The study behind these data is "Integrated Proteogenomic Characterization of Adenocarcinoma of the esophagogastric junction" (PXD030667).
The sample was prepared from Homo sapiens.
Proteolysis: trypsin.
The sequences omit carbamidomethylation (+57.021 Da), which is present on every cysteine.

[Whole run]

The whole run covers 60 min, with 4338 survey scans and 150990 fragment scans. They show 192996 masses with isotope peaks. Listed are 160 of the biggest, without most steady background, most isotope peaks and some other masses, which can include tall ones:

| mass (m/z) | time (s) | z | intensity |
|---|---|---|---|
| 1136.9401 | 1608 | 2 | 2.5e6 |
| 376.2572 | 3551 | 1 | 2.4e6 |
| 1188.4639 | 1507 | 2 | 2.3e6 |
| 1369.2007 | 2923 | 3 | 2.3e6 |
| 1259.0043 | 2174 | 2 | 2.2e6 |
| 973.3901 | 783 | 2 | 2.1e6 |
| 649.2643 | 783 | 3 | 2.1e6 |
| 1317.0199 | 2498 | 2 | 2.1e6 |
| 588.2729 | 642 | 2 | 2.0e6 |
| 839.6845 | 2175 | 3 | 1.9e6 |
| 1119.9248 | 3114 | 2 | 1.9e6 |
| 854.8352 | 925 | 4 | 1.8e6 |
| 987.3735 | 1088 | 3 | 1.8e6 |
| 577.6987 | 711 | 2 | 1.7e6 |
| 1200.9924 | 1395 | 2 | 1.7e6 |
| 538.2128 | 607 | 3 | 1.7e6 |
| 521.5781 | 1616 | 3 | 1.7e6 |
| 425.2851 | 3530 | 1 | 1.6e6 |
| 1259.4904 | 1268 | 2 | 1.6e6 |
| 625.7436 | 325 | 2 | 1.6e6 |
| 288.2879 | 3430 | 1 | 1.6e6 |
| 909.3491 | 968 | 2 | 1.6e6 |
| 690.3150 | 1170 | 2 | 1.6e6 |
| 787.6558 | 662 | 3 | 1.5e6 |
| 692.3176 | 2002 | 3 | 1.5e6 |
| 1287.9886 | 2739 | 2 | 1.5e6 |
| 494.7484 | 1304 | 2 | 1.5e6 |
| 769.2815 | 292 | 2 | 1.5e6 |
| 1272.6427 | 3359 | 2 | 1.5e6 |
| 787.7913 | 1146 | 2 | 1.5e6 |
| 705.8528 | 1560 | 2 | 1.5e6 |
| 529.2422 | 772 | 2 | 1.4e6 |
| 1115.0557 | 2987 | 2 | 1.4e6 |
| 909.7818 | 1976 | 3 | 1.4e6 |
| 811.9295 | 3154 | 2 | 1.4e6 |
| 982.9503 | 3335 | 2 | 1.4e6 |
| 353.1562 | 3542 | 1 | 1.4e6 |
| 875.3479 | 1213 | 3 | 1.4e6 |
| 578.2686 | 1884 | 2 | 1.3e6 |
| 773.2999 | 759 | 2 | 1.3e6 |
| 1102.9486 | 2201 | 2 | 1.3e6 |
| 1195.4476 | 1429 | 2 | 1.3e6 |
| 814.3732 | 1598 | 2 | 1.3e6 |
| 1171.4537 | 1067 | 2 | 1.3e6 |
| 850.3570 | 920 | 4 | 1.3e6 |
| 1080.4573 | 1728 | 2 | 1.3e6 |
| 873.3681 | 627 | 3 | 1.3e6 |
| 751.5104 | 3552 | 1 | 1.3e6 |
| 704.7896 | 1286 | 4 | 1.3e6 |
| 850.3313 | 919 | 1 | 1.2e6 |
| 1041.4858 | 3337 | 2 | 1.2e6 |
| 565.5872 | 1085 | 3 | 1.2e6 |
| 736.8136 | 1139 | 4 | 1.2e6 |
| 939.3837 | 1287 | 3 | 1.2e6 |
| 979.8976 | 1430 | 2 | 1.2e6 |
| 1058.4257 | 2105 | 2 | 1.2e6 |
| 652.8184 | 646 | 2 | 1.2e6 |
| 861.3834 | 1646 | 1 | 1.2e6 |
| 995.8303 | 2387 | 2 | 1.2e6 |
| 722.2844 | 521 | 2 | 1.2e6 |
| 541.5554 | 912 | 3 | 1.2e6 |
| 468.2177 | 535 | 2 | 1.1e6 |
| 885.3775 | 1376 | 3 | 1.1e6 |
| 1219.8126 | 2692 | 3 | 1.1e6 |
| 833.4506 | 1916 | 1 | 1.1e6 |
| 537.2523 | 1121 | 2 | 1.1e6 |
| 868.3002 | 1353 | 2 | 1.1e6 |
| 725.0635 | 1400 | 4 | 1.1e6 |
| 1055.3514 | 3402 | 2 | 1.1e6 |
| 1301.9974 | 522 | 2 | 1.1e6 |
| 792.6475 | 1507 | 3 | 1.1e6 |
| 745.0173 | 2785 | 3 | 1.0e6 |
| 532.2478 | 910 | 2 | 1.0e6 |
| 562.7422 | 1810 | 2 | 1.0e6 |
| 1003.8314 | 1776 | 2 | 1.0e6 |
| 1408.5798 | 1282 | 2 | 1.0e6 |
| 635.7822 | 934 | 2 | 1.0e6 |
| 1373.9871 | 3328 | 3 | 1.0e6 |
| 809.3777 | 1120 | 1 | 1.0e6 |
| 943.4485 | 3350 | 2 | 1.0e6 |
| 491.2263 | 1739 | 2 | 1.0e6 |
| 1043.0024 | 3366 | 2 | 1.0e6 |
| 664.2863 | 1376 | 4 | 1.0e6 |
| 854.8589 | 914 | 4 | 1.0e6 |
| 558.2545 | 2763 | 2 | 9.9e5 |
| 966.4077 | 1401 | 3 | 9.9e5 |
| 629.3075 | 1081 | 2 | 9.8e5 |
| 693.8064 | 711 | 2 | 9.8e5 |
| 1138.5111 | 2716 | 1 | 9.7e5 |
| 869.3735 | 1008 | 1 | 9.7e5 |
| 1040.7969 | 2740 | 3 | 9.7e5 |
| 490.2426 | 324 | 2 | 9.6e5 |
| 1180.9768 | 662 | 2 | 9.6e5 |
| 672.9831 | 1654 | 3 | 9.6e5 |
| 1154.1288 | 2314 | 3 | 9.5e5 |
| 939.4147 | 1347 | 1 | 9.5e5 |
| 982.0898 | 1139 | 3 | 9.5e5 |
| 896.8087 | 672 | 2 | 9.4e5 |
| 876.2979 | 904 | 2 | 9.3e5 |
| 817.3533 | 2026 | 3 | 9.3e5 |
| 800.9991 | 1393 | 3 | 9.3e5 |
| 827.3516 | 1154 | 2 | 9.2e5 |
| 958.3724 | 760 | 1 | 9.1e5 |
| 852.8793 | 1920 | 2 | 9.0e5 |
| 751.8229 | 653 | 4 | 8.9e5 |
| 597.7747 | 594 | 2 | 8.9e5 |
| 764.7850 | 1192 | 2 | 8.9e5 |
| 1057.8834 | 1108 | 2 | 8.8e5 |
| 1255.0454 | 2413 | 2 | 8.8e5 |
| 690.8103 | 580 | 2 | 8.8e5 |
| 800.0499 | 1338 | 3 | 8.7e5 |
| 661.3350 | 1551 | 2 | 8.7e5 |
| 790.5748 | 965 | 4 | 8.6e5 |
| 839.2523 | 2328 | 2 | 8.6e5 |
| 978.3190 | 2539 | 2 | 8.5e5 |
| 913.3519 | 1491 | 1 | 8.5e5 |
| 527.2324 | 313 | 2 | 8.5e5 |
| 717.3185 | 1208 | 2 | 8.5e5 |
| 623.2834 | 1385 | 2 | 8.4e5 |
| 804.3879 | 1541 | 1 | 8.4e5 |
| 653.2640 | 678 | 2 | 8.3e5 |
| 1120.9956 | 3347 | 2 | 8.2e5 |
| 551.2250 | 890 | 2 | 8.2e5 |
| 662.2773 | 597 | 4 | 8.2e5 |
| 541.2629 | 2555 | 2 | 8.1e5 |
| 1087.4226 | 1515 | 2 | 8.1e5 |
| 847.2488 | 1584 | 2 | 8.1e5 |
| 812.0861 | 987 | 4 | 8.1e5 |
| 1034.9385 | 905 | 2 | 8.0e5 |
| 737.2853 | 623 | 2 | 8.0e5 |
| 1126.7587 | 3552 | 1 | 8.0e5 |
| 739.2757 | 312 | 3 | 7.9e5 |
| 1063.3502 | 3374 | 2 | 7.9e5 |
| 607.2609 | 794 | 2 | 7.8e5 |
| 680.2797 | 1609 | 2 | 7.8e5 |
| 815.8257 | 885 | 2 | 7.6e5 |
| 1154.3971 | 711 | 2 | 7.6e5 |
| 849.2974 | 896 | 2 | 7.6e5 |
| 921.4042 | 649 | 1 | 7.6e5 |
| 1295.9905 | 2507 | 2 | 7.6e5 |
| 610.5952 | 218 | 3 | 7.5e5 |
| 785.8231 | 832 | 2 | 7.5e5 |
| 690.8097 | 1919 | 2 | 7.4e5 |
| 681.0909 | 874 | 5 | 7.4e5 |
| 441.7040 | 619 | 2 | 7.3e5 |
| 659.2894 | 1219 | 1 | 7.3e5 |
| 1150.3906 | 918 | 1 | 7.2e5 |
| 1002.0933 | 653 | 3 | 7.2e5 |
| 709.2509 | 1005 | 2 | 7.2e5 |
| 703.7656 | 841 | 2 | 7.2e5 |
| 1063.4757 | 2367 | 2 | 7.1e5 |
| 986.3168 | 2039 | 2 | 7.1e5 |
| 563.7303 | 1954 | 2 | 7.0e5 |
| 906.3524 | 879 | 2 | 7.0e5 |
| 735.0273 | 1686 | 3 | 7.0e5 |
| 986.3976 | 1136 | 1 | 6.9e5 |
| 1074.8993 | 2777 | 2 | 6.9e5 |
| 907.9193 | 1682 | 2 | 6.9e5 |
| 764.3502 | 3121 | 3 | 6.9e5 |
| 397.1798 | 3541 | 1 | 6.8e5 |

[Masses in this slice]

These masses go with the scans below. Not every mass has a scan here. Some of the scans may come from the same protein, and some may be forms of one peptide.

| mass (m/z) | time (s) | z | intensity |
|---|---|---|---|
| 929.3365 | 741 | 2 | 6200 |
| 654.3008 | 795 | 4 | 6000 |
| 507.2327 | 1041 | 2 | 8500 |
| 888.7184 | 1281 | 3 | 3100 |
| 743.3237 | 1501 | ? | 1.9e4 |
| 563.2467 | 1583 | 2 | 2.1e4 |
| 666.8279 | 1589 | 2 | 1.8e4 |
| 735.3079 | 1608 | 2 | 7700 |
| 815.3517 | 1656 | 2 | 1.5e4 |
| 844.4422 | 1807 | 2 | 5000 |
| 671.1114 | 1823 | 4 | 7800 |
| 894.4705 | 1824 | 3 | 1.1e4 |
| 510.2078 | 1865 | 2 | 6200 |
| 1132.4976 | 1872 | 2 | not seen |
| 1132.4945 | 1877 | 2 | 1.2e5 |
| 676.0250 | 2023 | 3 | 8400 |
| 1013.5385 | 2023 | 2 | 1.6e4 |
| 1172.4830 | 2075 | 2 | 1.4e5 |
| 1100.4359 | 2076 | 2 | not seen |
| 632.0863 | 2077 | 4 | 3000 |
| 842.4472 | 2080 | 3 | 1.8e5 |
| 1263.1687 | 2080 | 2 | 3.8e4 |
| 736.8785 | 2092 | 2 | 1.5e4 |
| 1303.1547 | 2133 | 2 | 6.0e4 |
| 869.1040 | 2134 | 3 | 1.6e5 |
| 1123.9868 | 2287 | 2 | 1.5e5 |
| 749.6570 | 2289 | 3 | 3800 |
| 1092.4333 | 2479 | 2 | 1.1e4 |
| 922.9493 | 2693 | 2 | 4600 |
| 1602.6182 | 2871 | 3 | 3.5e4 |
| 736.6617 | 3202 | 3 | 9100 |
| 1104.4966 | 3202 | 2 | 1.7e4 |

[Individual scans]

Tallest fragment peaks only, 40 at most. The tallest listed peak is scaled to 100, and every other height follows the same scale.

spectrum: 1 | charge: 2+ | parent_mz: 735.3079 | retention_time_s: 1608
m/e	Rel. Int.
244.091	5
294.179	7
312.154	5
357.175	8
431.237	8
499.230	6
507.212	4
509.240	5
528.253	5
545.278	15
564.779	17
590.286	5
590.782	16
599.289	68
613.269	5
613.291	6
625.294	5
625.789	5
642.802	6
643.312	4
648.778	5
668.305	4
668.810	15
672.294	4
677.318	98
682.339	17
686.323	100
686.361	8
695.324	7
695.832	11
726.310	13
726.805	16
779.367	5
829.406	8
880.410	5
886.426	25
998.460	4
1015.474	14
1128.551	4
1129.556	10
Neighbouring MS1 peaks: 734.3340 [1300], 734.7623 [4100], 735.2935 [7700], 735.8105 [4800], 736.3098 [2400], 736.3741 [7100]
Peptide matches: {"SSS(ph)LEGFHNHFK": "95%"}
Ion assignments: 294.179 -> y2, 431.237 -> y3, 545.278 -> y4, 682.339 -> y5, 829.406 -> y6, 886.426 -> y7, 1015.474 -> y8, 1128.551 -> y9, 564.779 -> y9++, 528.253 -> y4-NH3, 499.230 -> y8-H2O++, 599.289 -> y10-H3PO4++, 642.802 -> y11-H3PO4++, 244.091 -> b3-H3PO4, 357.175 -> b4-H3PO4, 613.269 -> b11-H3PO4++, 686.323 -> precursor-H3PO4++, 726.310 -> precursor-H2O++

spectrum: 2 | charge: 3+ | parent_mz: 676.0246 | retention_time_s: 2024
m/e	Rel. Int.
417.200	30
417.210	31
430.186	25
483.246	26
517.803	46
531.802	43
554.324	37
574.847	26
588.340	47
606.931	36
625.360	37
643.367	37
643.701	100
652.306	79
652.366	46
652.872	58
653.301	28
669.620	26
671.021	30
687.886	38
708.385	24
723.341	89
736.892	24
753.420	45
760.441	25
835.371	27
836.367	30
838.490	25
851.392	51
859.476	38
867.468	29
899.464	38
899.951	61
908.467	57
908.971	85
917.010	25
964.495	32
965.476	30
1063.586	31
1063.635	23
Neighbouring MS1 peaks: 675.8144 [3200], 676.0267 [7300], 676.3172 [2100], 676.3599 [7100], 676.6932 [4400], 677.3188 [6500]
Peptide matches: {"PIQSKPQSPVIQAAAVS(ph)PK": "90%"}
Ion assignments: 652.306 -> y6, 723.341 -> y7, 851.392 -> y8, 964.495 -> y9, 736.892 -> y14++, 908.467 -> y17++, 554.324 -> b5, 531.802 -> b10++, 588.340 -> b11++, 652.366 -> b12++, 687.886 -> b13++, 625.360 -> y7-H3PO4, 753.420 -> y8-H3PO4, 417.200 -> y8-H2O++, 859.476 -> y17-H3PO4++, 899.464 -> y17-H2O++, 899.951 -> y17-NH3++, 643.367 -> precursor-H3PO4+++, 652.872 -> b12++ iso1, 908.971 -> y17++ iso1

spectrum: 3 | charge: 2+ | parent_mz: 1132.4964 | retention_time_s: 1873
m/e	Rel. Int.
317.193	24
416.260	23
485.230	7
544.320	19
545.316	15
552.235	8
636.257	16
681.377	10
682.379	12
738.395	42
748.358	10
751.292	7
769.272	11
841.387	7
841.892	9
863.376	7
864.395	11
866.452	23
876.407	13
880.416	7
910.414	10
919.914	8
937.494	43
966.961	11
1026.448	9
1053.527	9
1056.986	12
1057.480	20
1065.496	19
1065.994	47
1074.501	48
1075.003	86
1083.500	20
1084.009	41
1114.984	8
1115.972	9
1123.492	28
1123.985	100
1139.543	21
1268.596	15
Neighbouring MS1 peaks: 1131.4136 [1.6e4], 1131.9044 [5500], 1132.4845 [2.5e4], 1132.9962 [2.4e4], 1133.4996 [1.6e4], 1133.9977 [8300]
Peptide matches: {"QSLSS(ph)ADNLESDAQGHQVAAR": "50%", "QS(ph)LSSADNLESDAQGHQVAAR": "25%", "QSLS(ph)SADNLESDAQGHQVAAR": "20%"}
The doubt is over which residue is modified.
Ion assignments, assuming the first: 317.193 -> y3, 416.260 -> y4, 544.320 -> y5, 681.377 -> y6, 738.395 -> y7, 866.452 -> y8, 937.494 -> y9, 1139.543 -> y11, 1268.596 -> y12, 748.358 -> y14++, 841.387 -> y16++, 769.272 -> b7, 485.230 -> b5-H3PO4, 1083.500 -> precursor-H3PO4++, 1123.492 -> precursor-H2O++, 1123.985 -> precursor-NH3++, 841.892 -> y16++ iso1, 1084.009 -> precursor-H3PO4++ iso1

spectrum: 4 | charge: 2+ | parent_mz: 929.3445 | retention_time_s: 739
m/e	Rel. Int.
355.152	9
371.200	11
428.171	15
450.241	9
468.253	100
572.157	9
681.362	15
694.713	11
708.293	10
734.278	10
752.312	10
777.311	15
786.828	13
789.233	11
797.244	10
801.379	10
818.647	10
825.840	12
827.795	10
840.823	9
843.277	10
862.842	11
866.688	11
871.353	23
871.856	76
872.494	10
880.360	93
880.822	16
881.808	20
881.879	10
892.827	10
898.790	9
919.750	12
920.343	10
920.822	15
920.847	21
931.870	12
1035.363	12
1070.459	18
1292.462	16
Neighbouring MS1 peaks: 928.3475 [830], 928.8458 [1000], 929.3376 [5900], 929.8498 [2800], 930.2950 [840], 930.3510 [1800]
Peptide matches: {"S(ph)TSSETDCNDNVPSHK": "30%", "STSS(ph)ETDCNDNVPSHK": "25%", "STS(ph)SETDCNDNVPSHK": "25%", "ST(ph)SSETDCNDNVPSHK": "10%"}
The doubt is over which residue is modified.
Ion assignments, assuming the first: 371.200 -> y3, 468.253 -> y4, 681.362 -> y6, 1070.459 -> y9, 708.293 -> y12++, 572.157 -> b5, 450.241 -> y4-H2O, 1292.462 -> b12-H3PO4, 880.360 -> precursor-H3PO4++, 920.343 -> precursor-H2O++, 920.822 -> precursor-NH3++, 920.847 -> precursor-H2O++ iso1

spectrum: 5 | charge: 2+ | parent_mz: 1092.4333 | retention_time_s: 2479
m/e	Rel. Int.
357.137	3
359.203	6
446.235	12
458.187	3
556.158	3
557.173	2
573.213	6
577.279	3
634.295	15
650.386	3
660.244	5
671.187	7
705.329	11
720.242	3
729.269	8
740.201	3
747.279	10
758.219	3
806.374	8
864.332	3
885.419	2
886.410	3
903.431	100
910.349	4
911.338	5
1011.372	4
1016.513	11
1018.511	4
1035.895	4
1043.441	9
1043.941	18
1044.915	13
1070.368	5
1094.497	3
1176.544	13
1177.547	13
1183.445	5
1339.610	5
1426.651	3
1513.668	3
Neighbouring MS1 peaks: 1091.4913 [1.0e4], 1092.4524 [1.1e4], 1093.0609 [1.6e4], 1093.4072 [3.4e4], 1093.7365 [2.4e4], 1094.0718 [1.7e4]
Peptide matches: {"TAS(ph)DTDSSYCIPTAGMSPSR": "60%", "T(ph)ASDTDSSYCIPTAGMSPSR": "20%", "TASDT(ph)DSSYCIPTAGMSPSR": "15%"}
The doubt is over which residue is modified.
Ion assignments, assuming the first: 359.203 -> y3, 446.235 -> y4, 577.279 -> y5, 634.295 -> y6, 705.329 -> y7, 806.374 -> y8, 903.431 -> y9, 1016.513 -> y10, 1176.544 -> y11, 1339.610 -> y12, 1426.651 -> y13, 1513.668 -> y14, 556.158 -> b5, 671.187 -> b6, 758.219 -> b7, 885.419 -> y9-H2O, 886.410 -> y9-NH3, 357.137 -> b4-H3PO4, 458.187 -> b5-H3PO4, 573.213 -> b6-H3PO4, 660.244 -> b7-H3PO4, 740.201 -> b7-H2O, 747.279 -> b8-H3PO4, 910.349 -> b9-H3PO4, 1070.368 -> b10-H3PO4, 1183.445 -> b11-H3PO4, 1043.441 -> precursor-H3PO4++, 1043.941 -> precursor-H3PO4++ iso1, 1177.547 -> y11 iso1

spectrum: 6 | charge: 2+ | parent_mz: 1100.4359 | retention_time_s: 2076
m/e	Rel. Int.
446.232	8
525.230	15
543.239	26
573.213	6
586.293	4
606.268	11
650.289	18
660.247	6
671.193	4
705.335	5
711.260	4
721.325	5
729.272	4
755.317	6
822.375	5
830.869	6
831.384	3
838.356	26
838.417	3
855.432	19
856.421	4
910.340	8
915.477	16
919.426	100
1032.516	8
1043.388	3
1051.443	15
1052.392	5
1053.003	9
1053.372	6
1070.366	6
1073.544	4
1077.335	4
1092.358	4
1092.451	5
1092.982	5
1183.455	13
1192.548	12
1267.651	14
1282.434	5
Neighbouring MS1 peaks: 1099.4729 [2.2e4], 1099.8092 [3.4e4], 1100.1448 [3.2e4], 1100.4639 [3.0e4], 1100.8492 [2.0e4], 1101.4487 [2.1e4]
Peptide matches: {"TAS(ph)DTDSSYCIPTAGM(ox)SPSR": "30%", "T(ph)ASDTDSSYCIPTAGM(ox)SPSR": "20%", "TASDT(ph)DSSYCIPTAGM(ox)SPSR": "15%", "TASDTDS(ph)SYCIPTAGM(ox)SPSR": "15%"}
The doubt is over which residue is modified.
Ion assignments, assuming the first: 446.232 -> y4, 650.289 -> y6, 721.325 -> y7, 822.375 -> y8, 919.426 -> y9, 1032.516 -> y10, 1192.548 -> y11, 671.193 -> b6, 586.293 -> y6-CH4SO, 855.432 -> y9-CH4SO, 573.213 -> b6-H3PO4, 660.247 -> b7-H3PO4, 910.340 -> b9-H3PO4, 1070.366 -> b10-H3PO4, 1183.455 -> b11-H3PO4, 1051.443 -> precursor-H3PO4++

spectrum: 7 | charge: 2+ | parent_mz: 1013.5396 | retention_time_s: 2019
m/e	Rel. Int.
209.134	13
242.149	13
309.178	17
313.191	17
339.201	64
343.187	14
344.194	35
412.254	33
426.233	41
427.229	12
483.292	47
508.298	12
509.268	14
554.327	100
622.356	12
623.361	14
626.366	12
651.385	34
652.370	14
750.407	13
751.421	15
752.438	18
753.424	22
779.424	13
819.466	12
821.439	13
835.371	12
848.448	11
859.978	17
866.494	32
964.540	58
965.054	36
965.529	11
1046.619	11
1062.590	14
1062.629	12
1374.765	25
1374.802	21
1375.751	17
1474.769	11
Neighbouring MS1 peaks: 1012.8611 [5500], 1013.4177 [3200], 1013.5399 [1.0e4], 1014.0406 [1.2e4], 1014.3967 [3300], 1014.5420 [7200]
Peptide matches: {"PIQSKPQSPVIQAAAVS(ph)PK": "99%"}
Ion assignments: 339.201 -> b3, 426.233 -> b4, 554.327 -> b5, 651.385 -> b6, 1062.590 -> b10, 652.370 -> b12++, 1374.765 -> b13, 412.254 -> y4-H3PO4, 483.292 -> y5-H3PO4, 753.424 -> y8-H3PO4, 1062.629 -> y11-H3PO4, 750.407 -> b15-NH3++, 964.540 -> precursor-H3PO4++, 242.149 -> int. IQ, 344.194 -> int. QSK, 509.268 -> int. PQSPV, 622.356 -> int. PQSPVI

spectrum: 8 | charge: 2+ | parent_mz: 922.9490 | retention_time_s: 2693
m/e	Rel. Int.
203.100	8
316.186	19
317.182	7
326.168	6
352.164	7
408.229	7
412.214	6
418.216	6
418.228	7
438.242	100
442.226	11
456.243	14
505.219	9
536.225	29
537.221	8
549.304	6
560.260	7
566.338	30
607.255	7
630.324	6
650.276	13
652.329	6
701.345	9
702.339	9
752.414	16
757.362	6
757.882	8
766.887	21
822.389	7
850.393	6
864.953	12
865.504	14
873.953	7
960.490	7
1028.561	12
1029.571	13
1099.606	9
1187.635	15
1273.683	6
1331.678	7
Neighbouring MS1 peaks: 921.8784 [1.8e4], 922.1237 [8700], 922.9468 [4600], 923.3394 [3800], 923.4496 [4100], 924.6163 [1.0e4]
Peptide matches: {"TLTTGSSAYLWKPPS(ph)R": "99%"}
Ion assignments: 536.225 -> y4, 850.393 -> y6, 316.186 -> b3, 438.242 -> y4-H3PO4, 566.338 -> y5-H3PO4, 752.414 -> y6-H3PO4, 865.504 -> y7-H3PO4, 1028.561 -> y8-H3PO4, 1099.606 -> y9-H3PO4, 1273.683 -> y11-H3PO4, 766.887 -> y14-H3PO4++, 456.243 -> b5-H2O, 701.345 -> b8-H2O, 873.953 -> precursor-H3PO4++, 1029.571 -> y8-H3PO4 iso1

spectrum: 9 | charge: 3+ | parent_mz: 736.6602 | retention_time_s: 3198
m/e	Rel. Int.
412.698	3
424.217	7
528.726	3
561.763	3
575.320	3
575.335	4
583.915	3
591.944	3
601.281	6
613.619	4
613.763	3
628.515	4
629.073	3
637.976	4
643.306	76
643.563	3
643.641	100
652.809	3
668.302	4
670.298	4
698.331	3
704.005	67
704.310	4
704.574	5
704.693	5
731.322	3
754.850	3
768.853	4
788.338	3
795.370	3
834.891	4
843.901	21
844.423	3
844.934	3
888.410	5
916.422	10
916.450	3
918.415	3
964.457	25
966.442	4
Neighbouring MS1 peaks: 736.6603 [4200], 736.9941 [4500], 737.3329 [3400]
Peptide matches: {"S(ph)LPGSPEFLHQEACPFVGR": "85%"}
Ion assignments: 575.335 -> y5, 795.370 -> y13++, 843.901 -> y14++, 964.457 -> y17++, 643.306 -> y17+++, 918.415 -> y8-NH3, 834.891 -> y14-H2O++, 424.217 -> b5-H3PO4, 652.809 -> b12-H3PO4++, 704.005 -> precursor-H3PO4+++, 643.641 -> y17+++ iso1

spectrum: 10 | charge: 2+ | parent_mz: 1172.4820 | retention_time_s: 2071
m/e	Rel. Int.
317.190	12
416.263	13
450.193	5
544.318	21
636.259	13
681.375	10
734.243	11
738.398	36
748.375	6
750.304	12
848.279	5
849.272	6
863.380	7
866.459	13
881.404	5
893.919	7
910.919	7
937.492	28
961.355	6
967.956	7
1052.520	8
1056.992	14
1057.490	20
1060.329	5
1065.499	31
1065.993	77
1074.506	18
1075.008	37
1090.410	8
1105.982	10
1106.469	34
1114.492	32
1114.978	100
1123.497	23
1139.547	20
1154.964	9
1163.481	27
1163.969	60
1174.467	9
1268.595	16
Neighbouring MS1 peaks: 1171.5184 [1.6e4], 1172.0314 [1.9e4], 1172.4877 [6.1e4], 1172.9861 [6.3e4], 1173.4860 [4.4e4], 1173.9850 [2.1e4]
Peptide matches: {"QSLS(ph)S(ph)ADNLESDAQGHQVAAR": "40%", "QS(ph)LSS(ph)ADNLESDAQGHQVAAR": "30%", "QS(ph)LS(ph)SADNLESDAQGHQVAAR": "30%"}
The doubt is over which residue is modified.
Ion assignments, assuming the first: 317.190 -> y3, 416.263 -> y4, 544.318 -> y5, 681.375 -> y6, 738.398 -> y7, 866.459 -> y8, 937.492 -> y9, 1052.520 -> y10, 1139.547 -> y11, 1268.595 -> y12, 748.375 -> y14++, 1123.497 -> precursor-H3PO4++, 1163.481 -> precursor-H2O++, 1163.969 -> precursor-NH3++

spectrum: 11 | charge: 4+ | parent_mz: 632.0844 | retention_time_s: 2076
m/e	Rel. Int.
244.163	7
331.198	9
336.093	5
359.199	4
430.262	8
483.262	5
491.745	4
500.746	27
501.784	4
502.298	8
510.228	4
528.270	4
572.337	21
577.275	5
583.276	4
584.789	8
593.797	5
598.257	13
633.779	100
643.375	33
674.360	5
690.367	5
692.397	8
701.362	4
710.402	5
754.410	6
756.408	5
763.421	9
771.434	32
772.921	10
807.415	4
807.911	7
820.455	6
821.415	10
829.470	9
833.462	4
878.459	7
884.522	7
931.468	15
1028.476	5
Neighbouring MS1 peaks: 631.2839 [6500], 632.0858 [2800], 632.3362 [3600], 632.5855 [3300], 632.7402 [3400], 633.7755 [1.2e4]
Peptide matches: {"ELEKPIQSKPQS(ph)PVIQAAAVSPK": "70%", "ELEKPIQS(ph)KPQSPVIQAAAVSPK": "20%"}
The doubt is over which residue is modified.
Ion assignments, assuming the first: 244.163 -> y2, 331.198 -> y3, 430.262 -> y4, 572.337 -> y6, 643.375 -> y7, 771.434 -> y8, 884.522 -> y9, 710.402 -> b6, 821.415 -> b14++, 754.410 -> y8-NH3, 692.397 -> b6-H2O, 820.455 -> b7-H2O, 674.360 -> b12-H3PO4++

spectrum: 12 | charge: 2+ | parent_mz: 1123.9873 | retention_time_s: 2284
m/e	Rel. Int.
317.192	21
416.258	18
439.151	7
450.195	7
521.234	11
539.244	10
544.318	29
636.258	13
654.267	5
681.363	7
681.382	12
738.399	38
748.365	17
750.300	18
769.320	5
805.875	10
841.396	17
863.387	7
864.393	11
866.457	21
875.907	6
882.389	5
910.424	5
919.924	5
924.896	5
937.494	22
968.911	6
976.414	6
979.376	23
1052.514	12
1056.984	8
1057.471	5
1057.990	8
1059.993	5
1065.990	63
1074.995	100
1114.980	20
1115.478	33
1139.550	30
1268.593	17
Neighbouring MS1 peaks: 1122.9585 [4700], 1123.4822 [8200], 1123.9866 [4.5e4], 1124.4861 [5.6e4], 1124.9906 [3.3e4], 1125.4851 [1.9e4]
Peptide matches: {"(pyro)-QSLSS(ph)ADNLESDAQGHQVAAR": "95%"}
Ion assignments: 317.192 -> y3, 416.258 -> y4, 544.318 -> y5, 681.382 -> y6, 738.399 -> y7, 866.457 -> y8, 937.494 -> y9, 1052.514 -> y10, 1139.550 -> y11, 1268.593 -> y12, 748.365 -> y14++, 805.875 -> y15++, 841.396 -> y16++, 924.896 -> y17++, 979.376 -> b9, 875.907 -> y17-H3PO4++, 539.244 -> b6-H3PO4, 654.267 -> b7-H3PO4, 1074.995 -> precursor-H3PO4++, 1114.980 -> precursor-H2O++, 1115.478 -> precursor-NH3++

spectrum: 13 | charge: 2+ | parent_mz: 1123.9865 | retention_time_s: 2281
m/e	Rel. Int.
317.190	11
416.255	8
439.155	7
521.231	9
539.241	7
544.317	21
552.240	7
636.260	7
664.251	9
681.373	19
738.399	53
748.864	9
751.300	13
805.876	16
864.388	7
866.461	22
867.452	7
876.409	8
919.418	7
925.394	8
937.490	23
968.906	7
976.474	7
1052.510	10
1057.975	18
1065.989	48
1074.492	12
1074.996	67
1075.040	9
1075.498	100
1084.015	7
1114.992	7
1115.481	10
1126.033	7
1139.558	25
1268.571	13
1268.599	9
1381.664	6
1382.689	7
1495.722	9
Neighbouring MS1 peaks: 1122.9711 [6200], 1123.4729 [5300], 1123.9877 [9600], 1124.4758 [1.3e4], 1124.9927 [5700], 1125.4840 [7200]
The same precursor as scan 12 and at about the same time. A modification may sit on another residue here, which would move the fragments between the two sites. Recurring here: that scan's y6, y7, y8, y9, y10, y11, y12 and y15++.
Peptide matches: {"(pyro)-QSLS(ph)SADNLESDAQGHQVAAR": "55%", "(pyro)-QSLSS(ph)ADNLESDAQGHQVAAR": "35%", "(pyro)-QS(ph)LSSADNLESDAQGHQVAAR": "5%"}
The doubt is over which residue is modified.
Ion assignments, assuming the first: 317.190 -> y3, 416.255 -> y4, 544.317 -> y5, 681.373 -> y6, 738.399 -> y7, 866.461 -> y8, 937.490 -> y9, 1052.510 -> y10, 1139.558 -> y11, 1268.599 -> y12, 1381.664 -> y13, 1495.722 -> y14, 805.876 -> y15++, 876.409 -> y17-NH3++, 919.418 -> y18-H3PO4++, 539.241 -> b6-H3PO4, 1074.996 -> precursor-H3PO4++, 1114.992 -> precursor-H2O++, 1115.481 -> precursor-NH3++, 439.155 -> int. LS(ph)SA, 1075.498 -> precursor-H3PO4++ iso1

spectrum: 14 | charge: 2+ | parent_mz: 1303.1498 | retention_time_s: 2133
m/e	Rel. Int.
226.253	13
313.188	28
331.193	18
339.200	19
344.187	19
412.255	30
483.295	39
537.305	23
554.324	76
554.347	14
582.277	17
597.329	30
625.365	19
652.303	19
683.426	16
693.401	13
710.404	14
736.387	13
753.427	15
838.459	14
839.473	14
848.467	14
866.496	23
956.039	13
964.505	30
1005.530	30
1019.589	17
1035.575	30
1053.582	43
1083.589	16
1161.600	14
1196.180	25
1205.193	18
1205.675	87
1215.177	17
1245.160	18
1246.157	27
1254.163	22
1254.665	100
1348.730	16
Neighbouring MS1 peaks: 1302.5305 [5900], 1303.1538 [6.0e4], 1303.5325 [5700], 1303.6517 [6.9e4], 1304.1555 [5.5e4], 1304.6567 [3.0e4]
Peptide matches: {"ELEKPIQSKPQS(ph)PVIQAAAVS(ph)PK": "95%"}
Ion assignments: 652.303 -> y6, 964.505 -> y9, 597.329 -> b5, 710.404 -> b6, 838.459 -> b7, 1053.582 -> b9, 313.188 -> y3-H3PO4, 412.255 -> y4-H3PO4, 483.295 -> y5-H3PO4, 554.324 -> y6-H3PO4, 625.365 -> y7-H3PO4, 753.427 -> y8-H3PO4, 866.496 -> y9-H3PO4, 1035.575 -> b9-H2O, 344.187 -> a3, 1254.163 -> precursor-H3PO4++, 339.200 -> int. PIQ

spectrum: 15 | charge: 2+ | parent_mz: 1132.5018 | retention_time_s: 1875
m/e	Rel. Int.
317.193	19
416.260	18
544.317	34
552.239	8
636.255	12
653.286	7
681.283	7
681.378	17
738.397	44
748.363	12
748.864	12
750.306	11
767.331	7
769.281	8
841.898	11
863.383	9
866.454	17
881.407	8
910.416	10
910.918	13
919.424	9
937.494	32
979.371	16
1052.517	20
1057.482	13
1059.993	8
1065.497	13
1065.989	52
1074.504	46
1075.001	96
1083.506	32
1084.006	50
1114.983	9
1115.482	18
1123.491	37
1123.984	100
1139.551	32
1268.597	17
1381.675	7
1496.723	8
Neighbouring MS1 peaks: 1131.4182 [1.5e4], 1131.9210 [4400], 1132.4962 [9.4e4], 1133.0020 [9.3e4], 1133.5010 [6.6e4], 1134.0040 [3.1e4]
Peptide matches: {"QSLSS(ph)ADNLESDAQGHQVAAR": "45%", "QSLS(ph)SADNLESDAQGHQVAAR": "45%", "QS(ph)LSSADNLESDAQGHQVAAR": "5%"}
The doubt is over which residue is modified.
Ion assignments, assuming the first: 317.193 -> y3, 416.260 -> y4, 544.317 -> y5, 681.378 -> y6, 738.397 -> y7, 866.454 -> y8, 937.494 -> y9, 1052.517 -> y10, 1139.551 -> y11, 1268.597 -> y12, 1381.675 -> y13, 748.363 -> y14++, 769.281 -> b7, 919.424 -> y18-H3PO4++, 979.371 -> b9-NH3, 1083.506 -> precursor-H3PO4++, 1123.491 -> precursor-H2O++, 1123.984 -> precursor-NH3++, 748.864 -> y14++ iso1, 1084.006 -> precursor-H3PO4++ iso1

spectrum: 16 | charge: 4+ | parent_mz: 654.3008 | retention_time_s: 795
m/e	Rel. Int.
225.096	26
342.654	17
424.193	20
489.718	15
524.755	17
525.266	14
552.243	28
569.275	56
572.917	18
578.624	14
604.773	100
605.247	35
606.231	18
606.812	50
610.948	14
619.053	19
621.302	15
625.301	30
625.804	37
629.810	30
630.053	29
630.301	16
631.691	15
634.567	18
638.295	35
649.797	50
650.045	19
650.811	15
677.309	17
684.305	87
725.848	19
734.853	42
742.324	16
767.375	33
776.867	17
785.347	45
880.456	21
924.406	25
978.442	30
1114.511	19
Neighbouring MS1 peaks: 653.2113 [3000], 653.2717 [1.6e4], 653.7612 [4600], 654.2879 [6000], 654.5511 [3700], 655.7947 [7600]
Peptide matches: {"HSQAQSKPT(ph)TPEKTDLTN(deam)GEHAR": "70%"}
Ion assignments: 569.275 -> y5, 684.305 -> y6, 342.654 -> y6++, 785.347 -> y7, 1114.511 -> y10, 734.853 -> y13++, 924.406 -> y16++, 225.096 -> b2, 424.193 -> b4, 552.243 -> b5, 767.375 -> b7, 572.917 -> b15+++, 677.309 -> y12-H2O++, 725.848 -> y13-H2O++, 776.867 -> y14-NH3++, 524.755 -> b10-H3PO4++, 742.324 -> b13-NH3++, 629.810 -> precursor-H3PO4++++, 649.797 -> precursor-H2O++++, 650.045 -> precursor-NH3++++

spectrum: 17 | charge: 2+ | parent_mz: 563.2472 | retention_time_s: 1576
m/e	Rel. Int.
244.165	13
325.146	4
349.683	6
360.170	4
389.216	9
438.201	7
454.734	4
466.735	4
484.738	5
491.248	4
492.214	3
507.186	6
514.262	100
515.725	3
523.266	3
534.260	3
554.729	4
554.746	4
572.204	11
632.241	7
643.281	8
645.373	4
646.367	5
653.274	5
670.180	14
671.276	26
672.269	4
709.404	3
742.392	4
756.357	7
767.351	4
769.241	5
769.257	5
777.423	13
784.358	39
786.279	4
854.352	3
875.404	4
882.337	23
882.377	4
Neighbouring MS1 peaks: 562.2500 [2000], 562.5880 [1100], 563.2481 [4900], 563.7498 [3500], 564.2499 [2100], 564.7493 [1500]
Peptide matches: {"SYS(ph)HDVLPK": "99%"}
Ion assignments: 244.165 -> y2, 875.404 -> y7, 438.201 -> y7++, 670.180 -> b5, 769.257 -> b6, 882.337 -> b7, 777.423 -> y7-H3PO4, 389.216 -> y7-H3PO4++, 572.204 -> b5-H3PO4, 671.276 -> b6-H3PO4, 784.358 -> b7-H3PO4, 514.262 -> precursor-H3PO4++, 554.746 -> precursor-NH3++

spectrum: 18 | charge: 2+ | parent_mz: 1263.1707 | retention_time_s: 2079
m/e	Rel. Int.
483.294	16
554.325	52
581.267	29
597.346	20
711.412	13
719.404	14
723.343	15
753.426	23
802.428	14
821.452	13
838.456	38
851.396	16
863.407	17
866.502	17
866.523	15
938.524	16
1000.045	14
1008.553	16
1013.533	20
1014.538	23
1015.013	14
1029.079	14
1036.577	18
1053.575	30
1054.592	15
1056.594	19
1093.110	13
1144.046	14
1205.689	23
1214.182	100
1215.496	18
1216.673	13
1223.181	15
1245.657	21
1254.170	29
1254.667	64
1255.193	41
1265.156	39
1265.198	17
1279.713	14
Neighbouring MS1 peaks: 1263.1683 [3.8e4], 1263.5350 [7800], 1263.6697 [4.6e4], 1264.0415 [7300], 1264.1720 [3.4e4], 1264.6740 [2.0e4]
Against scan 2, the neutral mass is about 499.27 Da heavier. Shared peaks include that scan's y7 and y8. Moved by the same mass: that scan's b5 to 1053.575 (b9 here).
Peptide matches: {"ELEKPIQSKPQSPVIQAAAVS(ph)PK": "90%"}
Ion assignments: 581.267 -> y5, 723.343 -> y7, 851.396 -> y8, 1013.533 -> y19++, 838.456 -> b7, 1053.575 -> b9, 1008.553 -> b19++, 483.294 -> y5-H3PO4, 554.325 -> y6-H3PO4, 753.426 -> y8-H3PO4, 866.502 -> y9-H3PO4, 1093.110 -> y21-H3PO4++, 821.452 -> b7-NH3, 1036.577 -> b9-NH3, 1000.045 -> b19-NH3++, 1214.182 -> precursor-H3PO4++, 1254.170 -> precursor-H2O++, 1254.667 -> precursor-NH3++

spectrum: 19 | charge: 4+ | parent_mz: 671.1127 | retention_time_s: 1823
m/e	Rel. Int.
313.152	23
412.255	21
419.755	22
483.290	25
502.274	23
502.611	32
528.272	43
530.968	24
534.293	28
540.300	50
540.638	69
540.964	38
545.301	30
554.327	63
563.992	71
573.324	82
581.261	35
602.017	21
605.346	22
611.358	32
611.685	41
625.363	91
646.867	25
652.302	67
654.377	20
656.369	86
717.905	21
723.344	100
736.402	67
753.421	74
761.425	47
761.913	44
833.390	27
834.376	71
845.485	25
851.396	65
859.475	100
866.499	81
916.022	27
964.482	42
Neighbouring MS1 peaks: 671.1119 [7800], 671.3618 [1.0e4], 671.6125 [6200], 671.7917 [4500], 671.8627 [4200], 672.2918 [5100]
Relative to scan 18, the neutral mass is about 156.09 Da heavier. Recurring here: scan 18's y5, y7 and y8.
Peptide matches: {"RELEKPIQSKPQSPVIQAAAVS(ph)PK": "99%"}
Ion assignments: 581.261 -> y5, 652.302 -> y6, 723.344 -> y7, 851.396 -> y8, 964.482 -> y9, 534.293 -> y15+++, 528.272 -> b4, 656.369 -> b5, 753.421 -> b6, 866.499 -> b7, 605.346 -> b10++, 717.905 -> b12++, 761.425 -> b13++, 540.300 -> b14+++, 859.475 -> b15++, 573.324 -> b15+++, 916.022 -> b16++, 412.255 -> y4-H3PO4, 483.290 -> y5-H3PO4, 554.327 -> y6-H3PO4, 625.363 -> y7-H3PO4, 833.390 -> y8-H2O, 834.376 -> y8-NH3, 736.402 -> b6-NH3, 540.638 -> b14+++ iso1

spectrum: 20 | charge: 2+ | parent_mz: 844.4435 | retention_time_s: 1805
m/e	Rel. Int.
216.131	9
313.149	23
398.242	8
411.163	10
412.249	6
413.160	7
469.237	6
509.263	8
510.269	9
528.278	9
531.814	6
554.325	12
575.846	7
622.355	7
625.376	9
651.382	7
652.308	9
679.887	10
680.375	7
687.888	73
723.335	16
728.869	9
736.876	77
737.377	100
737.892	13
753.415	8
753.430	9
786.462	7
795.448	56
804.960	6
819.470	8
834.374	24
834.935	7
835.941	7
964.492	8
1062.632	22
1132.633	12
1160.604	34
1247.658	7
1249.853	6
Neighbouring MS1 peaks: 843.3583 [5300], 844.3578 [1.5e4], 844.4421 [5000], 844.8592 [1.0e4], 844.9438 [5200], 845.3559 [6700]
Compared with scan 2, the neutral mass is about 338.18 Da lighter. Shared peaks include scan 2's y6, y7, y9 and y14++.
Peptide matches: {"SKPQSPVIQAAAVS(ph)PK": "99%"}
Ion assignments: 411.163 -> y3, 652.308 -> y6, 723.335 -> y7, 964.492 -> y9, 1160.604 -> y11, 1247.658 -> y12, 736.876 -> y14++, 216.131 -> b2, 528.278 -> b5, 412.249 -> y4-H3PO4, 554.325 -> y6-H3PO4, 625.376 -> y7-H3PO4, 753.430 -> y8-H3PO4, 834.374 -> y8-NH3, 1062.632 -> y11-H3PO4, 531.814 -> y11-H3PO4++, 687.888 -> y14-H3PO4++, 510.269 -> b5-H2O, 819.470 -> b8-H2O, 795.448 -> precursor-H3PO4++, 835.941 -> precursor-NH3++, 313.149 -> int. PQS, 622.355 -> int. PQSPVI, 737.377 -> y14++ iso1

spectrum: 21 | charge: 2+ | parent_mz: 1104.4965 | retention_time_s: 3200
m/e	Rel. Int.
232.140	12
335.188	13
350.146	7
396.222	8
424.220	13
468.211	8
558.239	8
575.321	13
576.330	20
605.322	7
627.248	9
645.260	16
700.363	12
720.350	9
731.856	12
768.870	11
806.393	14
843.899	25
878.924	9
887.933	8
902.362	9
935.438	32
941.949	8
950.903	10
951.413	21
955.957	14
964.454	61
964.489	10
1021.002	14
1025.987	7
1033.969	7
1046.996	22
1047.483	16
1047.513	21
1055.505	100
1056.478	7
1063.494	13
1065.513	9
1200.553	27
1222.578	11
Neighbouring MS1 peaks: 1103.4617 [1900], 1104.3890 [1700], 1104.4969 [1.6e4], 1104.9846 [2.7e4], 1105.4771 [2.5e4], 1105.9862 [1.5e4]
The same neutral mass as scan 9, at another charge and at about the same time. Recurring here: scan 9's y5, y14++ and y17++.
Peptide matches: {"S(ph)LPGSPEFLHQEACPFVGR": "95%"}
Ion assignments: 232.140 -> y2, 575.321 -> y5, 806.393 -> y7, 935.438 -> y8, 1063.494 -> y9, 1200.553 -> y10, 843.899 -> y14++, 964.454 -> y17++, 1021.002 -> y18++, 424.220 -> b5-H3PO4, 1047.513 -> b10-H3PO4, 350.146 -> a3, 1055.505 -> precursor-H3PO4++

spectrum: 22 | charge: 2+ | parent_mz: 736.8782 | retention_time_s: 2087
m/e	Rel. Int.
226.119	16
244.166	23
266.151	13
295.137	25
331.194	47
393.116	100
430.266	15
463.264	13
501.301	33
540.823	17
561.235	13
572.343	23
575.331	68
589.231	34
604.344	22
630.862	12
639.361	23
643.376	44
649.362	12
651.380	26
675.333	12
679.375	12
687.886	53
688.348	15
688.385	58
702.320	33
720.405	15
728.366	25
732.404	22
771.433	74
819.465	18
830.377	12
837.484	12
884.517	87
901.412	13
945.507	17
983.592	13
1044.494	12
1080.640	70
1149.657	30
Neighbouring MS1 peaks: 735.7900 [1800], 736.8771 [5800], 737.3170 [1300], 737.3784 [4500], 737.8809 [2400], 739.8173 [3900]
Peptide matches: {"PQS(ph)PVIQAAAVSPK": "99%"}
Ion assignments: 244.166 -> y2, 331.194 -> y3, 430.266 -> y4, 501.301 -> y5, 572.343 -> y6, 643.376 -> y7, 771.433 -> y8, 884.517 -> y9, 983.592 -> y10, 1080.640 -> y11, 540.823 -> y11++, 688.348 -> y13++, 226.119 -> b2, 393.116 -> b3, 589.231 -> b5, 702.320 -> b6, 830.377 -> b7, 901.412 -> b8, 1149.657 -> y12-H3PO4, 575.331 -> y12-H3PO4++, 639.361 -> y13-H3PO4++, 295.137 -> b3-H3PO4, 604.344 -> b6-H3PO4, 732.404 -> b7-H3PO4, 945.507 -> b10-H3PO4, 687.886 -> precursor-H3PO4++, 728.366 -> precursor-NH3++, 688.385 -> precursor-H3PO4++ iso1

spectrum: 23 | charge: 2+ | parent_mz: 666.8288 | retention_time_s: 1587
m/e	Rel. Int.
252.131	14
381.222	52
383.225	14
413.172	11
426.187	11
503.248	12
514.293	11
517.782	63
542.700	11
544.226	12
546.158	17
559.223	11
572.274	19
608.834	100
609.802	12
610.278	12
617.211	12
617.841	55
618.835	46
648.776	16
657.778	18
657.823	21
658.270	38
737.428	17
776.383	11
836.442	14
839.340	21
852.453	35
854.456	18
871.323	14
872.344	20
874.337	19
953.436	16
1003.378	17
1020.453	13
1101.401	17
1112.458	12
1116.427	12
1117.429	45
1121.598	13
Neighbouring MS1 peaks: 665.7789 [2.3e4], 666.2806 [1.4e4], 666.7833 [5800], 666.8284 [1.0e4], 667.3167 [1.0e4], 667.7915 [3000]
Peptide matches: {"LSS(ph)LDDKIPHK": "95%", "LS(ph)SLDDKIPHK": "5%"}
The doubt is over which residue is modified.
Ion assignments, assuming the first: 381.222 -> y3, 737.428 -> y6, 852.453 -> y7, 610.278 -> y10++, 839.340 -> b7, 517.782 -> y9-H3PO4++, 1121.598 -> y10-H3PO4, 383.225 -> b4-H3PO4, 854.456 -> b8-H3PO4, 617.841 -> precursor-H3PO4++, 657.823 -> precursor-H2O++

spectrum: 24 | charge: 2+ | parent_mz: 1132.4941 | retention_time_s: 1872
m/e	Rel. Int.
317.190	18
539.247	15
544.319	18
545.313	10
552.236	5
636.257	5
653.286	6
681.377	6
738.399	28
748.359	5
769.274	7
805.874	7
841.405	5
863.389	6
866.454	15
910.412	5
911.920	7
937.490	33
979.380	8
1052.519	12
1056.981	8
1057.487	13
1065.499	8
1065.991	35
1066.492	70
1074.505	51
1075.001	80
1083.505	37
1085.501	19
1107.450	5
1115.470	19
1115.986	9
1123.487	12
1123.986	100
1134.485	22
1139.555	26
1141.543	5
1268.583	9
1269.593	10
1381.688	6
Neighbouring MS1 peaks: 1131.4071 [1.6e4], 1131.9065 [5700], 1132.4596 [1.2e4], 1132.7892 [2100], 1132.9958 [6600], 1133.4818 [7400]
Peptide matches: {"QSLSS(ph)ADNLESDAQGHQVAAR": "35%", "QS(ph)LSSADNLESDAQGHQVAAR": "30%", "QSLS(ph)SADNLESDAQGHQVAAR": "30%"}
The doubt is over which residue is modified.
Ion assignments, assuming the first: 317.190 -> y3, 544.319 -> y5, 681.377 -> y6, 738.399 -> y7, 866.454 -> y8, 937.490 -> y9, 1052.519 -> y10, 1139.555 -> y11, 1268.583 -> y12, 1381.688 -> y13, 748.359 -> y14++, 805.874 -> y15++, 841.405 -> y16++, 769.274 -> b7, 979.380 -> b9-NH3, 1107.450 -> b10-H2O, 1083.505 -> precursor-H3PO4++, 1123.487 -> precursor-H2O++, 1123.986 -> precursor-NH3++, 1269.593 -> y12 iso1

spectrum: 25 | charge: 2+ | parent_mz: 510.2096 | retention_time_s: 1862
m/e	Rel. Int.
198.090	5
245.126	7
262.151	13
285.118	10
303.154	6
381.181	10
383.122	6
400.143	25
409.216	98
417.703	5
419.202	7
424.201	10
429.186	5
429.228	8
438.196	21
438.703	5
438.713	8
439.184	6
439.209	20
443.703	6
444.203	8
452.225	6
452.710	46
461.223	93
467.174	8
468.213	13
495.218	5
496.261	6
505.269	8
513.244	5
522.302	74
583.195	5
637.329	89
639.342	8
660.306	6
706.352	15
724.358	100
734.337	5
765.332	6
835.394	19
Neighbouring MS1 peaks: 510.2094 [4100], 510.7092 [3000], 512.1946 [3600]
Peptide matches: {"S(ph)QSDIFSR": "99%"}
Ion assignments: 262.151 -> y2, 409.216 -> y3, 522.302 -> y4, 637.329 -> y5, 724.358 -> y6, 245.126 -> y2-NH3, 505.269 -> y4-NH3, 706.352 -> y6-H2O, 835.394 -> y7-NH3, 417.703 -> y7-H2O++, 198.090 -> b2-H3PO4, 285.118 -> b3-H3PO4, 400.143 -> b4-H3PO4, 660.306 -> b6-H3PO4, 461.223 -> precursor-H3PO4++

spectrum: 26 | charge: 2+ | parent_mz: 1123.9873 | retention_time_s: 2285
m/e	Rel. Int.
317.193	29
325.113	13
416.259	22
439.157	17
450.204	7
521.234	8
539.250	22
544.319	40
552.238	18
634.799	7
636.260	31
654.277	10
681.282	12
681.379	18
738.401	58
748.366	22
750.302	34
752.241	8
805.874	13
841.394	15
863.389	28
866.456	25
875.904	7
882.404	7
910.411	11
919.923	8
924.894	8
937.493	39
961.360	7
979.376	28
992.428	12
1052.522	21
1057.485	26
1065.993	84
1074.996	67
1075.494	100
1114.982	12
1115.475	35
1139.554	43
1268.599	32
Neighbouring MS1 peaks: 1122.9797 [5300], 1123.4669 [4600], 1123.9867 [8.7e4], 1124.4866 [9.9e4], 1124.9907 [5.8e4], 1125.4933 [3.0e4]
The same precursor as scan 12 and at about the same time. Recurring here: that scan's y9, y10, y11, y12, y14++, y15++, y16++ and y17++.
Peptide matches: {"(pyro)-QSLSS(ph)ADNLESDAQGHQVAAR": "95%"}
Ion assignments: 317.193 -> y3, 416.259 -> y4, 544.319 -> y5, 681.379 -> y6, 738.401 -> y7, 866.456 -> y8, 937.493 -> y9, 1052.522 -> y10, 1139.554 -> y11, 1268.599 -> y12, 634.799 -> y12++, 748.366 -> y14++, 805.874 -> y15++, 841.394 -> y16++, 924.894 -> y17++, 752.241 -> b7, 979.376 -> b9, 875.904 -> y17-H3PO4++, 539.250 -> b6-H3PO4, 654.277 -> b7-H3PO4, 961.360 -> b9-H2O, 1074.996 -> precursor-H3PO4++, 1114.982 -> precursor-H2O++, 1115.475 -> precursor-NH3++, 439.157 -> int. LSS(ph)A, 1075.494 -> precursor-H3PO4++ iso1

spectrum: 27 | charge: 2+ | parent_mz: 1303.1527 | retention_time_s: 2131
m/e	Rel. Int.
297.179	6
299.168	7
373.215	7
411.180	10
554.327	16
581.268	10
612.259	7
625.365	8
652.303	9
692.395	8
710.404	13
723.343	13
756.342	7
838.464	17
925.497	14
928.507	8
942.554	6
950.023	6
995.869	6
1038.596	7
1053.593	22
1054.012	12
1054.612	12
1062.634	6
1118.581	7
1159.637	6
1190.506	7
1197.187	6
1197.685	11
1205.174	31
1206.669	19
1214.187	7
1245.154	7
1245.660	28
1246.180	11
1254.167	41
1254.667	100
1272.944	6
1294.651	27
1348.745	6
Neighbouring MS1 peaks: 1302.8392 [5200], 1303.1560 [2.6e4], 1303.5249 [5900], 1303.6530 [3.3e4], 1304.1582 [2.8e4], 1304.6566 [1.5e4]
Same precursor as scan 14 and at about the same time. The peaks in common include scan 14's b6, b7, b9 and y6.
Peptide matches: {"ELEKPIQSKPQS(ph)PVIQAAAVS(ph)PK": "90%"}
Ion assignments: 581.268 -> y5, 652.303 -> y6, 723.343 -> y7, 710.404 -> b6, 838.464 -> b7, 925.497 -> b8, 1053.593 -> b9, 554.327 -> y6-H3PO4, 625.365 -> y7-H3PO4, 1062.634 -> y11-H3PO4, 692.395 -> b6-H2O, 928.507 -> b17-H3PO4++, 1254.167 -> precursor-H3PO4++, 1294.651 -> precursor-NH3++, 1254.667 -> precursor-H3PO4++ iso1

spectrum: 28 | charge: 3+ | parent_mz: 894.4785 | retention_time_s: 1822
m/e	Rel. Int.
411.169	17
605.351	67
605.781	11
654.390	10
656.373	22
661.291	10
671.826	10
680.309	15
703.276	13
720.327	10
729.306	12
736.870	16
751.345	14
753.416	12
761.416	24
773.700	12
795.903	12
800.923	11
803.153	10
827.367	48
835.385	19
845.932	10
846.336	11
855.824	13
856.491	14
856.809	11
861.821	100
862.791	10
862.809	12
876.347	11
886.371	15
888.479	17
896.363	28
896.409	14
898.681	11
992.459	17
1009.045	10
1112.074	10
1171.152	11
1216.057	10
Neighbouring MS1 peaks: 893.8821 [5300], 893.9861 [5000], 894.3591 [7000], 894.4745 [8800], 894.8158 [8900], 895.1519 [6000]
Peptide matches: {"RELEKPIQSKPQSPVIQAAAVS(ph)PK": "30%"}
Ion assignments: 411.169 -> y3, 736.870 -> y14++, 800.923 -> y15++, 656.373 -> b5, 753.416 -> b6, 605.351 -> b10++, 761.416 -> b13++, 861.821 -> precursor-H3PO4+++, 888.479 -> precursor-H2O+++

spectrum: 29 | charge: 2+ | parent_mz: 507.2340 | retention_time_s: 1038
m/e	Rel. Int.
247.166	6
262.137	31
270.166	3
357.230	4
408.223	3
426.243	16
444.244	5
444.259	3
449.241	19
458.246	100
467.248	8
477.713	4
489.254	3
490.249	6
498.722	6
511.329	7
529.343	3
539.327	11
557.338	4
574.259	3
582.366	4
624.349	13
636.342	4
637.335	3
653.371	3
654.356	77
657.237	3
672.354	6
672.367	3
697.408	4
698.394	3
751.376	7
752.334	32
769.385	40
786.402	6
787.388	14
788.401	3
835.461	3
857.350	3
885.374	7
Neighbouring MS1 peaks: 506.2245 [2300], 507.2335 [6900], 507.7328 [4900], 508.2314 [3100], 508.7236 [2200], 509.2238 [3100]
Peptide matches: {"RLSS(ph)LDDK": "80%", "RLS(ph)SLDDK": "15%"}
The doubt is over which residue is modified.
Ion assignments, assuming the first: 262.137 -> y2, 490.249 -> y4, 657.237 -> y5, 857.350 -> y7, 357.230 -> b3, 752.334 -> b6, 426.243 -> b4-H3PO4, 539.327 -> b5-H3PO4, 270.166 -> b5-H3PO4++, 654.356 -> b6-H3PO4, 769.385 -> b7-H3PO4, 458.246 -> precursor-H3PO4++, 498.722 -> precursor-NH3++

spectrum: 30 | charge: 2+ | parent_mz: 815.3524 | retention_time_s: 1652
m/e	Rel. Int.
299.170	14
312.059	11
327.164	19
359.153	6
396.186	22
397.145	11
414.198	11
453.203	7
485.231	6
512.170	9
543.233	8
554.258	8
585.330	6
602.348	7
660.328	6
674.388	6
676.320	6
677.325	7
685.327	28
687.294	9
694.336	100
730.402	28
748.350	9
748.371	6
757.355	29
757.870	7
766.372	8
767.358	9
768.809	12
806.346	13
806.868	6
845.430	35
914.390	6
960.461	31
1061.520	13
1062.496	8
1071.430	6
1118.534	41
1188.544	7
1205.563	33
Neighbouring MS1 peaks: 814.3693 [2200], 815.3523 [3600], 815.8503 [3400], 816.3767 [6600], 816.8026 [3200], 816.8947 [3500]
Peptide matches: {"GSS(ph)LSGTDDGAQEVVK": "75%", "GS(ph)SLSGTDDGAQEVVK": "20%"}
The doubt is over which residue is modified.
Ion assignments, assuming the first: 602.348 -> y5, 730.402 -> y7, 845.430 -> y8, 960.461 -> y9, 1061.520 -> y10, 1118.534 -> y11, 1205.563 -> y12, 312.059 -> b3, 512.170 -> b5, 585.330 -> y5-NH3, 1188.544 -> y12-NH3, 694.336 -> y14-H3PO4++, 327.164 -> b4-H3PO4, 414.198 -> b5-H3PO4, 687.294 -> b8-H3PO4, 766.372 -> precursor-H3PO4++, 806.346 -> precursor-H2O++

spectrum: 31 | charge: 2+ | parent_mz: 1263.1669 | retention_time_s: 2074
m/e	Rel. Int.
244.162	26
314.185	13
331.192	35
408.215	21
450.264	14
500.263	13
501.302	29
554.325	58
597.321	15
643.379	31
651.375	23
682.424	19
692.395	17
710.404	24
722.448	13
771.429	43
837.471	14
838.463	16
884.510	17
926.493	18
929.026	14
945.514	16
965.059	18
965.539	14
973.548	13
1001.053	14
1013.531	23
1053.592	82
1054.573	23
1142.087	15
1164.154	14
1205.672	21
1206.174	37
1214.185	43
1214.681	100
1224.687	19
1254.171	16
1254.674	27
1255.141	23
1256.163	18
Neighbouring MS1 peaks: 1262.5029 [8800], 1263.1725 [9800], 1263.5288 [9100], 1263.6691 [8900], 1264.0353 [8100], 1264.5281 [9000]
Same precursor as scan 18 and at about the same time. A modification may sit on another residue here, which would move the fragments between the two sites. Shared peaks include that scan's b7, b9 and y19++.
Peptide matches: {"ELEKPIQSKPQS(ph)PVIQAAAVSPK": "95%"}
Ion assignments: 244.162 -> y2, 331.192 -> y3, 501.302 -> y5, 643.379 -> y7, 771.429 -> y8, 884.510 -> y9, 1013.531 -> y19++, 1142.087 -> y21++, 500.263 -> b4, 597.321 -> b5, 710.404 -> b6, 838.463 -> b7, 1053.592 -> b9, 554.325 -> y6-H2O, 692.395 -> b6-H2O, 1214.185 -> precursor-H3PO4++, 1254.171 -> precursor-H2O++, 1254.674 -> precursor-NH3++, 651.375 -> int. PIQSKP, 1214.681 -> precursor-H3PO4++ iso1

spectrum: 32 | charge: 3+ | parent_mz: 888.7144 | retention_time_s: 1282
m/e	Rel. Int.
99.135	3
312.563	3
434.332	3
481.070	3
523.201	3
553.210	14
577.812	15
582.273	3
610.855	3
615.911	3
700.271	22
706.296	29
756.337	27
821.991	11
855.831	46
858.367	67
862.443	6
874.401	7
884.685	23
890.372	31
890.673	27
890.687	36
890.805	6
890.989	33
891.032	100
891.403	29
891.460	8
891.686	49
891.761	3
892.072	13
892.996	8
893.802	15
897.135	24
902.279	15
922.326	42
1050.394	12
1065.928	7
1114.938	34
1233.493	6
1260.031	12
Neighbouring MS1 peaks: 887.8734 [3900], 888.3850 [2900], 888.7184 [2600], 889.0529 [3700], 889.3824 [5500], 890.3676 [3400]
Peptide matches: not identified

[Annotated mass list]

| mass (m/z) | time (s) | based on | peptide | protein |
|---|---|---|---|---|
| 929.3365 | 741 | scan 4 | S(ph)TSSETDCNDNVPSHK (site uncertain) | GAB1 |
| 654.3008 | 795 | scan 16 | HSQAQSKPT(ph)TPEKTDLTN(deam)GEHAR (uncertain) | ARFGEF2, if the peptide is right |
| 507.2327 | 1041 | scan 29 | RLSS(ph)LDDK (site uncertain) | TESK2 |
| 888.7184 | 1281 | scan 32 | no label | - |
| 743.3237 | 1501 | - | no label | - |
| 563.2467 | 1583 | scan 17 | SYS(ph)HDVLPK | GAB1 |
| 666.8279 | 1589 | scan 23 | LSS(ph)LDDKIPHK (site uncertain) | TESK2 |
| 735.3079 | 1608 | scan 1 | SSS(ph)LEGFHNHFK | GAB1 |
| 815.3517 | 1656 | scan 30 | GSS(ph)LSGTDDGAQEVVK (site uncertain) | ARFGEF2 |
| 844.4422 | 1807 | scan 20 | SKPQSPVIQAAAVS(ph)PK | ARFGEF2 |
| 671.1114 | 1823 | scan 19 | RELEKPIQSKPQSPVIQAAAVS(ph)PK | ARFGEF2 |
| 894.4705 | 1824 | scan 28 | RELEKPIQSKPQSPVIQAAAVS(ph)PK (only a guess) | ARFGEF2, if the peptide is right |
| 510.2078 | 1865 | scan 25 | S(ph)QSDIFSR | TESK2 |
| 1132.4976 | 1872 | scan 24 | QSLSS(ph)ADNLESDAQGHQVAAR (site uncertain) | ARFGEF2 |
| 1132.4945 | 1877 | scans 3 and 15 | QSLSS(ph)ADNLESDAQGHQVAAR (site uncertain) | ARFGEF2 |
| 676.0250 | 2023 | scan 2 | PIQSKPQSPVIQAAAVS(ph)PK | ARFGEF2 |
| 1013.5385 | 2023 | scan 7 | PIQSKPQSPVIQAAAVS(ph)PK | ARFGEF2 |
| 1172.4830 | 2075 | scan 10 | QSLS(ph)S(ph)ADNLESDAQGHQVAAR (site uncertain) | ARFGEF2 |
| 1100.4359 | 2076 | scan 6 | TAS(ph)DTDSSYCIPTAGM(ox)SPSR (site uncertain) | GAB1 |
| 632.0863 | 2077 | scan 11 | ELEKPIQSKPQS(ph)PVIQAAAVSPK (site uncertain) | ARFGEF2 |
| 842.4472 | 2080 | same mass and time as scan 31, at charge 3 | ELEKPIQSKPQS(ph)PVIQAAAVSPK | ARFGEF2 |
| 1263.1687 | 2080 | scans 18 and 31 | ELEKPIQSKPQS(ph)PVIQAAAVSPK | ARFGEF2 |
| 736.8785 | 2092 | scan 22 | PQS(ph)PVIQAAAVSPK | ARFGEF2 |
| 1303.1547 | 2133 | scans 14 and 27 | ELEKPIQSKPQS(ph)PVIQAAAVS(ph)PK | ARFGEF2 |
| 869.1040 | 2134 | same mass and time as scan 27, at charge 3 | ELEKPIQSKPQS(ph)PVIQAAAVS(ph)PK | ARFGEF2 |
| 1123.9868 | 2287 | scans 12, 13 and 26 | (pyro)-QSLSS(ph)ADNLESDAQGHQVAAR | ARFGEF2 |
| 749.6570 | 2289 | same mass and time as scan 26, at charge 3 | (pyro)-QSLSS(ph)ADNLESDAQGHQVAAR | ARFGEF2 |
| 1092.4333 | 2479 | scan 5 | TAS(ph)DTDSSYCIPTAGMSPSR (site uncertain) | GAB1 |
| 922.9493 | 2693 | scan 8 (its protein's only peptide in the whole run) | TLTTGSSAYLWKPPS(ph)R | FYCO1 (rests on one peptide) |
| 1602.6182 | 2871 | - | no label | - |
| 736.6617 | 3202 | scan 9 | S(ph)LPGSPEFLHQEACPFVGR | TESK2 |
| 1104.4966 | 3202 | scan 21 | S(ph)LPGSPEFLHQEACPFVGR | TESK2 |

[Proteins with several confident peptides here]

- Scans 1, 4, 5, 6 and 17: 4 peptides of GRB2-associated-binding protein 1 (GAB1, Q13480). These scans cover residues 206-221, 264-272, 365-384 and 417-428 of its 694 residues.
- Scans 2, 3, 7, 10, 11, 12, 13, 14, 15, 18, 19, 20, 22, 24, 26, 27, 30 and 31: 7 peptides of Brefeldin A-inhibited guanine nucleotide-exchange protein 2 (ARFGEF2, Q9Y6D5). These scans cover residues 206-229, 275-290 and 345-365 of its 1785 residues. Scans 16 and 28 may belong here too.
- Scans 9, 21, 23, 25 and 29: 4 peptides of Dual specificity testis-specific protein kinase 2 (TESK2, Q96S53). These scans cover residues 343-354, 367-374 and 456-474 of its 571 residues.